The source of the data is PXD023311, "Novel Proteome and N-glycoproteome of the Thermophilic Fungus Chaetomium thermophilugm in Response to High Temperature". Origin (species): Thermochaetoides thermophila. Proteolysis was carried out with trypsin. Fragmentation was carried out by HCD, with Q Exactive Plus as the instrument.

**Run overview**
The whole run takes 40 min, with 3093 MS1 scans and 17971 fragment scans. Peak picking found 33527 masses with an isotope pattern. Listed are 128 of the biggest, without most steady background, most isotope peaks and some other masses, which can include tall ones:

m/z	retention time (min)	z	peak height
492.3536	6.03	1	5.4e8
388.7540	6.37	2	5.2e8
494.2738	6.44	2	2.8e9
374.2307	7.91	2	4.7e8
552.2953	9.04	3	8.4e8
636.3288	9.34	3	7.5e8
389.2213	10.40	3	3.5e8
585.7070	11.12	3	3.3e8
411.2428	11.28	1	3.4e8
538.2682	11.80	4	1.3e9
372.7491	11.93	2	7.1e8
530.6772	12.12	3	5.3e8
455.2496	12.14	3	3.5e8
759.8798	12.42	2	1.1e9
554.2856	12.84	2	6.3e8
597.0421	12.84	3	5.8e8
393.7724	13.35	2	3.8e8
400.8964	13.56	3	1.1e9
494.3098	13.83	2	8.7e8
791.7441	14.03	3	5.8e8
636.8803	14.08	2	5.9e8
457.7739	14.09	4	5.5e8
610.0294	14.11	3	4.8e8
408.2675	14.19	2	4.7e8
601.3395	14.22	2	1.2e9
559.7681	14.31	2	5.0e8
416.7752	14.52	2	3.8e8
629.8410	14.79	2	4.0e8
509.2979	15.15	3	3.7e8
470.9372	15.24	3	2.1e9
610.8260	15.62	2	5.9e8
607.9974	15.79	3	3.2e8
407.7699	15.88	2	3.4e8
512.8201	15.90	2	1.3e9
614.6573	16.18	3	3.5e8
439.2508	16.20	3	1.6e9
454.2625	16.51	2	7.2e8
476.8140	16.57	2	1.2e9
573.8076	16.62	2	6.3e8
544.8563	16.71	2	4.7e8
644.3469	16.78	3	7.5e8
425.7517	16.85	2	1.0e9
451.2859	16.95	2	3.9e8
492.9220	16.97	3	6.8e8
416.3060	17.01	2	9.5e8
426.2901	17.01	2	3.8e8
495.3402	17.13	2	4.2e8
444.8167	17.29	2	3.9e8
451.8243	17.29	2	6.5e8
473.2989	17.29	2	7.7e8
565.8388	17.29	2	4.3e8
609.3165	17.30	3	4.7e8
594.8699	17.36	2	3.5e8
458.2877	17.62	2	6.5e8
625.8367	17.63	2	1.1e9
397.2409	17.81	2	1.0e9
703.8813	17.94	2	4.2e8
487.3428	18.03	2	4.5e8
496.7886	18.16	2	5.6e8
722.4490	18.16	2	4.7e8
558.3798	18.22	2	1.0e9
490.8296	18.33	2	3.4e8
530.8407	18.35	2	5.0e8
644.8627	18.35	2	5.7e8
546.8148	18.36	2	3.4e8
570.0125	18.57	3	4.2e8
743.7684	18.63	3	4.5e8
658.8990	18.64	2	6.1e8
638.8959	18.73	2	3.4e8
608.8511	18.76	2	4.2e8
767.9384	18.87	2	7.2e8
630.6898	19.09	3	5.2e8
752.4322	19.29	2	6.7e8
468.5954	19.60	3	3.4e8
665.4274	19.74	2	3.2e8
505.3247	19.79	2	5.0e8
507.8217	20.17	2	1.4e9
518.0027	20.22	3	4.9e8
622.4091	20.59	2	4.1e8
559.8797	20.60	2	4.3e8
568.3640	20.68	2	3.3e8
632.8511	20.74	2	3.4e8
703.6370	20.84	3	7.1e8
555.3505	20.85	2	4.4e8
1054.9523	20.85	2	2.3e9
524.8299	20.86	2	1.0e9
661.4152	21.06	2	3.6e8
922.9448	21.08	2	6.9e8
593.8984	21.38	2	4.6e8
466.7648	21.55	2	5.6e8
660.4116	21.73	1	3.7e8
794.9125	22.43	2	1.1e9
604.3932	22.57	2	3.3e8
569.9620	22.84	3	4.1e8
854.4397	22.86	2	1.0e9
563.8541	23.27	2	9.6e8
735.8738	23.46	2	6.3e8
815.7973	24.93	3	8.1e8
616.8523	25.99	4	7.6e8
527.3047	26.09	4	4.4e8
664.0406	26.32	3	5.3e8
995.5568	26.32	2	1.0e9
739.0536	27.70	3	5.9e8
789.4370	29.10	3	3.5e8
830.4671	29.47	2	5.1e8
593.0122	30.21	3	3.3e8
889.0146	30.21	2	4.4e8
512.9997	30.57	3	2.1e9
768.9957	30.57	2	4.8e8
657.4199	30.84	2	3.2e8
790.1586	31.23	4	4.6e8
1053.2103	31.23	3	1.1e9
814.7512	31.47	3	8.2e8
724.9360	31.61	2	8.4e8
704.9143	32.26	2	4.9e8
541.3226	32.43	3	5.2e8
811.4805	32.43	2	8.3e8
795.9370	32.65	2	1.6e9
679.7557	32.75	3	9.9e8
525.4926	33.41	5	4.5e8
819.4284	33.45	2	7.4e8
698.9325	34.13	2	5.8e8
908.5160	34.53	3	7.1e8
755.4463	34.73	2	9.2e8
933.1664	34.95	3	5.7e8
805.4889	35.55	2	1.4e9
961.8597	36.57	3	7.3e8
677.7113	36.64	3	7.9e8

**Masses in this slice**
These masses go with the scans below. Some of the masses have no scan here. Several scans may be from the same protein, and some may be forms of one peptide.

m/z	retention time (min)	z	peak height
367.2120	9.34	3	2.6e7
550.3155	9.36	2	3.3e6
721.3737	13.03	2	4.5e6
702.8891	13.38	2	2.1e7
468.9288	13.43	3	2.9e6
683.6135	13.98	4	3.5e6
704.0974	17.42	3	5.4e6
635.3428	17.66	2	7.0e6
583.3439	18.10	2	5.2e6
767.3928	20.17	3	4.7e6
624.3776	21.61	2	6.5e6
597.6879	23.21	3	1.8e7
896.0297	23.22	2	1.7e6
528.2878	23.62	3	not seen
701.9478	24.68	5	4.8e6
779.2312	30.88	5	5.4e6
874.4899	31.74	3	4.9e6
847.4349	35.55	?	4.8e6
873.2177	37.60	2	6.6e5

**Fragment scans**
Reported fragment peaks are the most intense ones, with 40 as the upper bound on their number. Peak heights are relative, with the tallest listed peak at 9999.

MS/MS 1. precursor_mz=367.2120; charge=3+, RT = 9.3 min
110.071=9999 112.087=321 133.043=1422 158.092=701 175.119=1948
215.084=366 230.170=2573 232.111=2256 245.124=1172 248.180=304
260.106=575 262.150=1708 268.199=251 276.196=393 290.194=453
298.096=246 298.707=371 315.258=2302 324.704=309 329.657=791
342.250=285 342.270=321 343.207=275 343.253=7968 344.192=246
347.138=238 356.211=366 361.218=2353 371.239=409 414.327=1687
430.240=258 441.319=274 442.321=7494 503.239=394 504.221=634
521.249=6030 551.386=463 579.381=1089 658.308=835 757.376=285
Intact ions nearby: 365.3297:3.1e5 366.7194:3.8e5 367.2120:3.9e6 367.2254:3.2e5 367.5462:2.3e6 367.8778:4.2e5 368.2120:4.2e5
Assigned peaks:
110.071  immonium H
343.253  b1
442.321  b2
521.249  y4
230.170  cleaved tag
361.218  y3
315.258  a1
232.111  int(C[Carbamidomethyl]V-28)
175.119  y1
262.150  y2
414.327  a2
133.043  immonium C(cam)
245.124  y2-17
579.381  b3
658.308  y5
329.657  y5^2+
158.092  y1-17
504.221  y4-17
260.106  int(C[Carbamidomethyl]V)
551.386  a3
290.194  b3^2+
503.239  y4-18
112.087  immonium R-17
757.376  y6
343.207  y3-18
298.096  int(HC[Carbamidomethyl])
344.192  y3-17
347.138  int(C[Carbamidomethyl]VS)
Assignment: [TMT6plex]-LVHC[Carbamidomethyl]VSR
Probability: 0.99
Protein: Elongation factor 1-alpha (CTHT_0042620, G0SAK6, Chaetomium thermophilum)

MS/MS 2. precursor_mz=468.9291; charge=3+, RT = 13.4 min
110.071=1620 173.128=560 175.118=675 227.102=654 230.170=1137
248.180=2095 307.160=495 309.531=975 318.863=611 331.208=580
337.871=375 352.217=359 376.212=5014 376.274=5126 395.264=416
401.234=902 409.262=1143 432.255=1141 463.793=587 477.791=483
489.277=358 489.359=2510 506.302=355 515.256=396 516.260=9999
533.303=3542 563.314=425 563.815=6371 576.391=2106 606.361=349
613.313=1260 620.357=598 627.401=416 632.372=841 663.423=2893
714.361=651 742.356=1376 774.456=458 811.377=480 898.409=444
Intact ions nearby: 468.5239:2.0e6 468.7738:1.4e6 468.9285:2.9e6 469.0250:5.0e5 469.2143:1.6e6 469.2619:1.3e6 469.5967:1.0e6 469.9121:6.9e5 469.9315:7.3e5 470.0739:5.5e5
Assigned peaks:
516.260  b3
376.274  y1
663.423  y4
489.359  y2
576.391  y3
742.356  b5
613.313  b4
230.170  cleaved tag
401.234  b2
227.102  int(PE)
714.361  a5
811.377  b6-18
774.456  y5-18
898.409  b7-18
Assignment: [TMT6plex]-GNDPESSLK[TMT6plex]
Probability: 0.99
Protein: Small ribosomal subunit protein mS29 (CTHT_0057250, G0SCH5, Chaetomium thermophilum)

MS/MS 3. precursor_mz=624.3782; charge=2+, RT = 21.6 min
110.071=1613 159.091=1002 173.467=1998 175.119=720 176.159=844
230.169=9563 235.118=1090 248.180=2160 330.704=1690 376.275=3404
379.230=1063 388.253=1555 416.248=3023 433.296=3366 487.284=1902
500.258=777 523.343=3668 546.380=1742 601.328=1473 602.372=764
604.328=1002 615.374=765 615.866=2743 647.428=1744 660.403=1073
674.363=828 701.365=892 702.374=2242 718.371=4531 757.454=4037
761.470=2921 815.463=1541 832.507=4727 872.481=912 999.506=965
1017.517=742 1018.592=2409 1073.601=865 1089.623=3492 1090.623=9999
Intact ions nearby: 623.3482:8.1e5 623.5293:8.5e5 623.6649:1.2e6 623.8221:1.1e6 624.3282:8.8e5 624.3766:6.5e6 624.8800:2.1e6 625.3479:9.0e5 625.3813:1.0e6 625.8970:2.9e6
Assigned peaks:
230.169  cleaved tag
832.507  y6
376.275  y1
433.296  y2
416.248  b1
761.470  y5
615.866  prec-17^2+
702.374  b4
487.284  b2
647.428  y4
546.380  y3
388.253  a1
815.463  b5
601.328  b3
159.091  immonium W
872.481  b6
615.374  prec-18^2+
Assignment: [TMT6plex]-WANTLGK[TMT6plex]
Probability: 0.99
Protein: Alpha,alpha-trehalose phosphate synthase subunit-like protein (CTHT_0055710, G0SC30, Chaetomium thermophilum)

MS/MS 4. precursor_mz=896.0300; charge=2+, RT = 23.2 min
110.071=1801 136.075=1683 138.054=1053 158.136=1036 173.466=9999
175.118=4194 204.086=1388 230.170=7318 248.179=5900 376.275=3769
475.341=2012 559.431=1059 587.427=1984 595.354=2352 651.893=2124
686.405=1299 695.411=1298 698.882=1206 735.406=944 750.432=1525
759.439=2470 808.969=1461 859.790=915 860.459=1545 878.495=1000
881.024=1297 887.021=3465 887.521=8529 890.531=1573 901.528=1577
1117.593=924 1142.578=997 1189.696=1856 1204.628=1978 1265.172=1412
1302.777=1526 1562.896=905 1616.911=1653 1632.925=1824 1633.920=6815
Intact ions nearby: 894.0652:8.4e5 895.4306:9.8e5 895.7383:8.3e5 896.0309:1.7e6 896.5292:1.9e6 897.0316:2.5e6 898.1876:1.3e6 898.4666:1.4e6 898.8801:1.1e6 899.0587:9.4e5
Assigned peaks:
887.521  prec-17^2+
230.170  cleaved tag
175.118  y1
887.021  prec-18^2+
759.439  b9^2+
595.354  b6^2+
651.893  b7^2+
587.427  b1
1204.628  y10
1189.696  b6
901.528  y7
890.531  b4
1302.777  b7
750.432  b9-18^2+
808.969  b10^2+
686.405  b8-18^2+
695.411  b8^2+
559.431  a1
1117.593  y9
Assignment: [TMT6plex]-K[TMT6plex]SSEWLLSQVR
Probability: 0.99
Protein: Peptide hydrolase (CTHT_0036100, G0S799, Chaetomium thermophilum)

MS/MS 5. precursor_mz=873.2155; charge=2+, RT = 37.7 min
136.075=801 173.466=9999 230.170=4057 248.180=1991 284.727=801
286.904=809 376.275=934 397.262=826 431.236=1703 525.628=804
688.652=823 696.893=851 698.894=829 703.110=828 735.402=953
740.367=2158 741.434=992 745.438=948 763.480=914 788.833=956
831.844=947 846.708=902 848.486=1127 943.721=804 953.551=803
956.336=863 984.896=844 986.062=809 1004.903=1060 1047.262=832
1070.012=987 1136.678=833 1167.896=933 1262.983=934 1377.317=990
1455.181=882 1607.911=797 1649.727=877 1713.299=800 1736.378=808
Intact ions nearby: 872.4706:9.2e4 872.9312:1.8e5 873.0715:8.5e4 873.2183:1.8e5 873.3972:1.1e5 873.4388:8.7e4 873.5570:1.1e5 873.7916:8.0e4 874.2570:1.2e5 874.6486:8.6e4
Assigned peaks: nothing assigned
Assignment: no confident match

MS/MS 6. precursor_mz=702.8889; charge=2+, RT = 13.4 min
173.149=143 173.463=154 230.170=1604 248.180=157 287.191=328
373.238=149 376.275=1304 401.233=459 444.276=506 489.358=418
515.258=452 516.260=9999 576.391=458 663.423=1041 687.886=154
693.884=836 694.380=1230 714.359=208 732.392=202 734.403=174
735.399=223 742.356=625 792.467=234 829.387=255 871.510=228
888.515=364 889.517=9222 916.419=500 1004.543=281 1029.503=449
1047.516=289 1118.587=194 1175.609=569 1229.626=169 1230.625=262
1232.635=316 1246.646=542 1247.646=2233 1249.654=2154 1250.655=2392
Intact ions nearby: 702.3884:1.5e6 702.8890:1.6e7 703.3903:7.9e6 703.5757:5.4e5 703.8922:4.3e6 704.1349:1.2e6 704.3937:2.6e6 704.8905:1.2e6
The same neutral mass as scan 2, at another charge and at about the same time. The peaks in common include that scan's b2, b3, b5, y1, y2, y3 and y4.
Assigned peaks:
516.260  b3
889.517  y6
230.170  cleaved tag
376.275  y1
694.380  prec-17^2+
663.423  y4
693.884  prec-18^2+
742.356  b5
916.419  b7
401.233  b2
576.391  y3
1029.503  b8
489.358  y2
287.191  b1
1004.543  y7
829.387  b6
792.467  y5
871.510  y6-18
714.359  a5
1118.587  y8
373.238  a2
Assignment: [TMT6plex]-GNDPESSLK[TMT6plex]
Probability: 0.99
Protein: Small ribosomal subunit protein mS29 (CTHT_0057250, G0SCH5, Chaetomium thermophilum)

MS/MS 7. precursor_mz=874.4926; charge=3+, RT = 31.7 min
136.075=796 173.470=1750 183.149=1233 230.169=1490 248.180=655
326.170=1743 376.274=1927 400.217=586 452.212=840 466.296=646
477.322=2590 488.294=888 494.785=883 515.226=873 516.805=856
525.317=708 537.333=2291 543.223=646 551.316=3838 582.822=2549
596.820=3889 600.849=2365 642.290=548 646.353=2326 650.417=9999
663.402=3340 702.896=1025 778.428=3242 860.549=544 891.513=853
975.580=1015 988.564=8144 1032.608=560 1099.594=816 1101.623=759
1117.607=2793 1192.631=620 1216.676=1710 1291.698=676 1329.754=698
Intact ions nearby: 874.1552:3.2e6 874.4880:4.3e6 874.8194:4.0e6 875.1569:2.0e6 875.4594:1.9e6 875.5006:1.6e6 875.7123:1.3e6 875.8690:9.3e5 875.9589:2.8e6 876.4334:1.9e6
Assigned peaks:
650.417  b4
988.564  y6
596.820  b9^2+
663.402  y3
778.428  y4
1117.607  y7
477.322  y2
646.353  b10^2+
537.333  b3
376.274  y1
326.170  int(PLD)
1216.676  y8
230.169  cleaved tag
702.896  b11^2+
975.580  b7
488.294  b7^2+
494.785  y6^2+
516.805  b8^2+
891.513  y5
1099.594  y7-18
1329.754  y9
1291.698  b10
466.296  b2
543.223  int(PLDGC[Carbamidomethyl])
1192.631  b9
1032.608  b8
642.290  int(PLDGC[Carbamidomethyl]V)
860.549  b6
Assignment: [TMT6plex]-VHAIPLDGC[Carbamidomethyl]VLVEPIDWTK[TMT6plex] isolated at M+1
Probability: 0.99
Protein: Alpha,alpha-trehalose phosphate synthase subunit-like protein (CTHT_0055710, G0SC30, Chaetomium thermophilum)

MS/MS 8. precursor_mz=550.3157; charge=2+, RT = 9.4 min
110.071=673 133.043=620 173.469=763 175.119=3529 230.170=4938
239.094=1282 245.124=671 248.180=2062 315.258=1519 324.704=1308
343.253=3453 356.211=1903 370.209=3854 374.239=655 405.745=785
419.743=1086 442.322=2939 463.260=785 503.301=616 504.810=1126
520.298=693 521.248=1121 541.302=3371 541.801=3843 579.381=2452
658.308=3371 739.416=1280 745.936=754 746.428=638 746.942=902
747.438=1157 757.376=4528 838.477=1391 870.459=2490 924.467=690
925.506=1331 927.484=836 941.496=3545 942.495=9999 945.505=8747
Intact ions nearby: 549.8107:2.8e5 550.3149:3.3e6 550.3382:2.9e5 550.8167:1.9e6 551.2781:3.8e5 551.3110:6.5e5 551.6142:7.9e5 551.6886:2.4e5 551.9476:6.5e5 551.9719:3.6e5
Same neutral mass as scan 1, at another charge and at about the same time. The peaks in common include scan 1's b1, b2, b3, y1, y4, y5 and y6.
Assigned peaks:
230.170  cleaved tag
757.376  y6
370.209  b4^2+
541.801  prec-17^2+
175.119  y1
343.253  b1
658.308  y5
442.322  b2
579.381  b3
315.258  a1
838.477  b5
925.506  b6
739.416  b4
521.248  y4
419.743  b5^2+
463.260  b6^2+
110.071  immonium H
245.124  y2-17
133.043  immonium C(cam)
Assignment: [TMT6plex]-LVHC[Carbamidomethyl]VSR
Probability: 0.99
Protein: Elongation factor 1-alpha (CTHT_0042620, G0SAK6, Chaetomium thermophilum)

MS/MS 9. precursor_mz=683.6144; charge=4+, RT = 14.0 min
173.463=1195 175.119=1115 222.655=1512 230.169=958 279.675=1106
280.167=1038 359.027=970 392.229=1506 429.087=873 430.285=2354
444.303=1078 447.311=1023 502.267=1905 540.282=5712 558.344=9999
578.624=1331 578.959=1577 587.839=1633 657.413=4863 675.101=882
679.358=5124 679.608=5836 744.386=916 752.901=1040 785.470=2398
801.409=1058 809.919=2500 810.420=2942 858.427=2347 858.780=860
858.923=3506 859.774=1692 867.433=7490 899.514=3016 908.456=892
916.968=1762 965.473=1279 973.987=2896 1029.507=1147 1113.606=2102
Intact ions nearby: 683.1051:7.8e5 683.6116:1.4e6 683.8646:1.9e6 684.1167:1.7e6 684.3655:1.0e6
Assigned peaks:
558.344  b3
867.433  y12^2+
679.608  prec-17^4+ isotope
540.282  y11^3+
679.358  prec-17^4+
657.413  b4
858.923  y12-17^2+
899.514  b6
810.420  y11^2+ isotope
973.987  y14^2+
809.919  y11^2+
785.470  b5
430.285  b2
858.427  y12-18^2+
1113.606  b8
502.267  y10^3+
916.968  y13^2+
587.839  y7^2+
578.959  y12^3+ isotope
222.655  y3^2+
392.229  y7^3+
578.624  y12^3+
965.473  y14-17^2+
1029.507  y15-17^2+
175.119  y1
444.303  y3
801.409  y11-17^2+
752.901  y10^2+
280.167  y4^2+
230.169  cleaved tag
744.386  y10-17^2+
908.456  y13-17^2+
Assignment: [TMT6plex]-SLQVQNVN[Deamidated]NQSDK[TMT6plex]EEDRLR
Probability: 0.95
Alternative assignments: [TMT6plex]-SLQVQNVNN[Deamidated]QSDK[TMT6plex]EEDRLR, probability 0.05
The fragments leave the site open.
Protein: Zinc finger domain-containing protein (CTHT_0036810, G0S7M0, Chaetomium thermophilum)

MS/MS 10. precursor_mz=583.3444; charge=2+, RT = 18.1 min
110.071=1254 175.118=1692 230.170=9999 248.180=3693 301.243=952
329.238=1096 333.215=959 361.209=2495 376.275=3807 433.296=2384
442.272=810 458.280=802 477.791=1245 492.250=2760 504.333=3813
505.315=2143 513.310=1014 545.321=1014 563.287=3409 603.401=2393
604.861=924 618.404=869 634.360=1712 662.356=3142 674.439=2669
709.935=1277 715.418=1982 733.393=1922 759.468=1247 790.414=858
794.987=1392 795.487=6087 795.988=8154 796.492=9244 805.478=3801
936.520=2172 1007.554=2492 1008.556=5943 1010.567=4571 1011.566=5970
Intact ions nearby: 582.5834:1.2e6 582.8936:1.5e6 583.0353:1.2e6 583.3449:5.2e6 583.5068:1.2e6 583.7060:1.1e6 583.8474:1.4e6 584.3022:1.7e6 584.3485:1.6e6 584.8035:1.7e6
Assigned peaks:
230.170  cleaved tag
504.333  y3
376.275  y1
805.478  y6
563.287  b3
662.356  b4
492.250  b2
674.439  y5
361.209  b1
603.401  y4
433.296  y2
733.393  b5
634.360  a4
333.215  a1
790.414  b6
Assignment: [TMT6plex]-MMAVAGK[TMT6plex]
Probability: 0.99
Protein: Elongation factor 1-alpha (CTHT_0042620, G0SAK6, Chaetomium thermophilum)

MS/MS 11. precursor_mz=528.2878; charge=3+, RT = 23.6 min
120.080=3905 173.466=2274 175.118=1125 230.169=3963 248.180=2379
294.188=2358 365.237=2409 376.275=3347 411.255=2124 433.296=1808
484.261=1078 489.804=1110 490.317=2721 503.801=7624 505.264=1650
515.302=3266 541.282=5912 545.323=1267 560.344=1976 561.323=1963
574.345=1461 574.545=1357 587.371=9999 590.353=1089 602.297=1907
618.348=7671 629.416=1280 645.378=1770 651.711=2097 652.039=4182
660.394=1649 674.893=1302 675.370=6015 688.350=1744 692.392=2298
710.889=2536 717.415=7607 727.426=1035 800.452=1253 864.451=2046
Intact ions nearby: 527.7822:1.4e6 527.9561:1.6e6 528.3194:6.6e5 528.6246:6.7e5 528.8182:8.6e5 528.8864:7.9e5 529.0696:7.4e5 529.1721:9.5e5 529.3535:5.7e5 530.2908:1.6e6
Assigned peaks:
587.371  y3
618.348  b4
717.415  b5
230.169  cleaved tag
376.275  y1
490.317  y2
294.188  y3^2+
864.451  b6
505.264  b3
800.452  b6-64
590.353  a4
Assignment: [TMT6plex]-GMSLVM[Oxidation]MPNK[TMT6plex] isolated at M+1
Probability: 0.90
Alternative assignments: [TMT6plex]-GMSLVMM[Oxidation]PNK[TMT6plex] isolated at M+1, probability 0.05
The fragments leave the site open.
Protein: Elongation factor 1-alpha (CTHT_0042620, G0SAK6, Chaetomium thermophilum)

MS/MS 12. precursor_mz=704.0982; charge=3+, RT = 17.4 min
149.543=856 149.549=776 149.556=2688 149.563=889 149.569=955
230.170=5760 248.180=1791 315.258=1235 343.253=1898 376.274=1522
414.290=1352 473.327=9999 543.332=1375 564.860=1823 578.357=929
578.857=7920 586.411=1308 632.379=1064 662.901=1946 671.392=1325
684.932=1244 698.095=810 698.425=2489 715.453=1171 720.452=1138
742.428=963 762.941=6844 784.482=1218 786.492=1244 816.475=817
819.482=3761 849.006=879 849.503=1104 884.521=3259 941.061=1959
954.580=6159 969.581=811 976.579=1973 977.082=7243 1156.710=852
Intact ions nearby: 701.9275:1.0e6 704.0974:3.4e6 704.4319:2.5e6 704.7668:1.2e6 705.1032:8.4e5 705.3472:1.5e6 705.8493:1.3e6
Assigned peaks:
473.327  y2
578.857  b7^2+
762.941  b11^2+
954.580  y7
230.170  cleaved tag
819.482  b12^2+
884.521  y13^2+
698.425  b10^2+
662.901  b9^2+
343.253  b1
376.274  y1
543.332  b3
414.290  b2
671.392  b4
586.411  y3
684.932  y9^2+
786.492  y5
315.258  a1
784.482  y11^2+
715.453  y4
720.452  y10^2+
849.503  y12^2+ isotope
742.428  b5
849.006  y12^2+
1156.710  b7
698.095  prec-18^3+
Assignment: [TMT6plex]-LAEQAGK[TMT6plex]PAAEIPK[TMT6plex]
Probability: 0.99
Protein: Small ribosomal subunit protein mS29 (CTHT_0057250, G0SCH5, Chaetomium thermophilum)

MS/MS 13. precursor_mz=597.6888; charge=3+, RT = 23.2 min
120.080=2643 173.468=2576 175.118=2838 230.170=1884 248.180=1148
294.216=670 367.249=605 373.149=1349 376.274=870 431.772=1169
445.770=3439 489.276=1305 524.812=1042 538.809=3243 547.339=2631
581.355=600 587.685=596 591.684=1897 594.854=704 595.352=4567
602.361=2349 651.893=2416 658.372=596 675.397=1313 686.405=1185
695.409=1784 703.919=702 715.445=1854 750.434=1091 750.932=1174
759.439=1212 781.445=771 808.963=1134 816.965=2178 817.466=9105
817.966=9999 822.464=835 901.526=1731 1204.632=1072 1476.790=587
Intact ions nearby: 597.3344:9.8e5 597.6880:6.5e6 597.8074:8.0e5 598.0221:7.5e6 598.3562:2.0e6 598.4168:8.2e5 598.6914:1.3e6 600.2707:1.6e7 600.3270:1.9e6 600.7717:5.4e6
Same neutral mass as scan 4, in a different charge state and at about the same time. The peaks in common include scan 4's b6^2+, b7^2+, b8^2+, b9^2+, y1, y7 and y10.
Assigned peaks:
595.352  b6^2+
445.770  b4^2+
538.809  b5^2+
175.118  y1
651.893  b7^2+
602.361  y5
591.684  prec-18^3+
230.170  cleaved tag
715.445  y6
695.409  b8^2+
901.526  y7
489.276  y4
759.439  b9^2+
686.405  b8-18^2+
750.932  b9-17^2+
750.434  b9-18^2+
1204.632  y10
294.216  b1^2+
Assignment: [TMT6plex]-K[TMT6plex]SSEWLLSQVR
Probability: 0.99
Protein: Peptide hydrolase (CTHT_0036100, G0S799, Chaetomium thermophilum)

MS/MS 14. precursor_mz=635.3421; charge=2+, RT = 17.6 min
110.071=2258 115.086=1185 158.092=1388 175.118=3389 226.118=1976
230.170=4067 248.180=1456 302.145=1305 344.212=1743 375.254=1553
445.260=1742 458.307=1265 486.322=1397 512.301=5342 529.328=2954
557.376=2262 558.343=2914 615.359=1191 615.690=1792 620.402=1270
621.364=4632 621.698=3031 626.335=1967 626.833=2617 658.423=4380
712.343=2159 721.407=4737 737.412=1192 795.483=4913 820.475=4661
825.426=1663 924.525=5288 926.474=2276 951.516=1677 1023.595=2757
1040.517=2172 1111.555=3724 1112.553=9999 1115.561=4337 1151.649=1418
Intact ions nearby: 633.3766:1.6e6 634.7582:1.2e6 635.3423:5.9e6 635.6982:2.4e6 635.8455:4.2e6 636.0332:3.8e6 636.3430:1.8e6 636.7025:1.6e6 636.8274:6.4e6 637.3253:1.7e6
Assigned peaks:
721.407  b4
820.475  b5
230.170  cleaved tag
175.118  y1
558.343  b3
626.833  prec-17^2+
926.474  y8
712.343  y6
626.335  prec-18^2+
344.212  b1
445.260  b2
951.516  b6
825.426  y7
158.092  y1-17
302.145  y3-17
Assignment: [TMT6plex]-NTIYVMSGR
Probability: 0.99
Protein: Alpha,alpha-trehalose phosphate synthase subunit-like protein (CTHT_0055710, G0SC30, Chaetomium thermophilum)

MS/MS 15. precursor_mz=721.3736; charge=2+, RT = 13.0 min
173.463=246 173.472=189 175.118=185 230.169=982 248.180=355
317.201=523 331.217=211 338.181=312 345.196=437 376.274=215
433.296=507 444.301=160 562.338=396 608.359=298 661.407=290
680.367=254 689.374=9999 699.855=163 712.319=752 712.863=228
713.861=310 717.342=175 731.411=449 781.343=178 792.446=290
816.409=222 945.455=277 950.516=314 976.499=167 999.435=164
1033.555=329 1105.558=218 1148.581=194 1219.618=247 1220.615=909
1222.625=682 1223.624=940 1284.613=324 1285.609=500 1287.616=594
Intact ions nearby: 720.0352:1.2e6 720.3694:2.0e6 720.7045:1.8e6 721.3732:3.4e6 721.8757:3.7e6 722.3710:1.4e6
Assigned peaks:
689.374  prec-64^2+
230.169  cleaved tag
317.201  a1
433.296  y2
345.196  b1
562.338  y3
1033.555  y8-64
950.516  y7
661.407  y4
792.446  y5
945.455  b7-64
712.863  prec-17^2+
816.409  b6-64
376.274  y1
781.343  b5
717.342  b5-64
Assignment: [TMT6plex]-DM[Oxidation]GTMVEGK[TMT6plex]
Probability: 0.90
Protein: Elongation factor 1-alpha (CTHT_0042620, G0SAK6, Chaetomium thermophilum)

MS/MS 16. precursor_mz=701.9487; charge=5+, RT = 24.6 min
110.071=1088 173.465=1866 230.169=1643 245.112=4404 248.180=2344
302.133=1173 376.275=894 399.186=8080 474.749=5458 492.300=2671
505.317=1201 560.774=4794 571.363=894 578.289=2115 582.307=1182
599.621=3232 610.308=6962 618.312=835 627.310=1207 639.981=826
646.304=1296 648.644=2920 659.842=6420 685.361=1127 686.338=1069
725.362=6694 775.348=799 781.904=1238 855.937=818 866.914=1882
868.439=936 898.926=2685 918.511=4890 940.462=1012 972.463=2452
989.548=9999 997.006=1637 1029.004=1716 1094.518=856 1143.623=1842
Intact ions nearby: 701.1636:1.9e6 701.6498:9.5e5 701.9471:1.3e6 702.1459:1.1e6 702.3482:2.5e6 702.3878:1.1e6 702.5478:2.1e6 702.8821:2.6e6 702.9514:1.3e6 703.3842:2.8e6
Assigned peaks:
399.186  int(SPVD)
610.308  y9^2+
725.362  y11^2+
659.842  y10^2+
474.749  y6^2+
560.774  y8^2+
898.926  b14^2+
230.169  cleaved tag
781.904  y12^2+
505.317  y2
110.071  immonium H
686.338  b16^3+
376.275  y1
1094.518  b17^2+
Assignment: TK[TMT6plex]M[Oxidation]GPDEQHESPVDFLMVVGDGRDDEK[TMT6plex]
Probability: 0.90
Protein: Alpha,alpha-trehalose phosphate synthase subunit-like protein (CTHT_0055710, G0SC30, Chaetomium thermophilum)

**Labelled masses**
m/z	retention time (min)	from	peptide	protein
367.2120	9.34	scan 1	[TMT6plex]-LVHC[Carbamidomethyl]VSR	Elongation factor 1-alpha (G0SAK6)
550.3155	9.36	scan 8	[TMT6plex]-LVHC[Carbamidomethyl]VSR	Elongation factor 1-alpha (G0SAK6)
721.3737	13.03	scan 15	[TMT6plex]-DM[Oxidation]GTMVEGK[TMT6plex]	Elongation factor 1-alpha (G0SAK6)
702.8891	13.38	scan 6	[TMT6plex]-GNDPESSLK[TMT6plex]	Small ribosomal subunit protein mS29 (G0SCH5)
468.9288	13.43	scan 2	[TMT6plex]-GNDPESSLK[TMT6plex]	Small ribosomal subunit protein mS29 (G0SCH5)
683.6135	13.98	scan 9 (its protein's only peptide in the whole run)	[TMT6plex]-SLQVQNVN[Deamidated]NQSDK[TMT6plex]EEDRLR (site uncertain)	Zinc finger domain-containing protein (G0S7M0) (rests on one peptide)
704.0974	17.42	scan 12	[TMT6plex]-LAEQAGK[TMT6plex]PAAEIPK[TMT6plex]	Small ribosomal subunit protein mS29 (G0SCH5)
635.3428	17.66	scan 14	[TMT6plex]-NTIYVMSGR	Alpha,alpha-trehalose phosphate synthase subunit-like protein (G0SC30)
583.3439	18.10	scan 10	[TMT6plex]-MMAVAGK[TMT6plex]	Elongation factor 1-alpha (G0SAK6)
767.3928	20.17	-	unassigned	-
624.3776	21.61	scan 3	[TMT6plex]-WANTLGK[TMT6plex]	Alpha,alpha-trehalose phosphate synthase subunit-like protein (G0SC30)
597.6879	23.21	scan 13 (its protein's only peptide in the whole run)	[TMT6plex]-K[TMT6plex]SSEWLLSQVR	Peptide hydrolase (G0S799) (rests on one peptide)
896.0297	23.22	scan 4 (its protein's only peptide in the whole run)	[TMT6plex]-K[TMT6plex]SSEWLLSQVR	Peptide hydrolase (G0S799) (rests on one peptide)
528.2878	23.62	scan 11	[TMT6plex]-GMSLVM[Oxidation]MPNK[TMT6plex] isolated at M+1 (site uncertain)	Elongation factor 1-alpha (G0SAK6)
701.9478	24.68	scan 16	TK[TMT6plex]M[Oxidation]GPDEQHESPVDFLMVVGDGRDDEK[TMT6plex]	Alpha,alpha-trehalose phosphate synthase subunit-like protein (G0SC30)
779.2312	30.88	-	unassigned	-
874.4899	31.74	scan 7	[TMT6plex]-VHAIPLDGC[Carbamidomethyl]VLVEPIDWTK[TMT6plex] isolated at M+1	Alpha,alpha-trehalose phosphate synthase subunit-like protein (G0SC30)
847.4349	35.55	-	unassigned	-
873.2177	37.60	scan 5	unassigned	-

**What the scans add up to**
- Scans 1, 8, 10, 11 and 15: 4 peptides of Elongation factor 1-alpha (CTHT_0042620, G0SAK6, Chaetomium thermophilum). These scans cover residues 520-526, 529-537, 546-555 and 604-610 of its 718 residues.
- Scans 2, 6 and 12: 2 peptides of Small ribosomal subunit protein mS29 (CTHT_0057250, G0SCH5, Chaetomium thermophilum). These scans cover residues 57-65 and 395-408 of its 487 residues.
- Scans 3, 7, 14 and 16: 4 peptides of Alpha,alpha-trehalose phosphate synthase subunit-like protein (CTHT_0055710, G0SC30, Chaetomium thermophilum). These scans cover residues 684-692, 797-815, 828-854 and 858-864 of its 905 residues.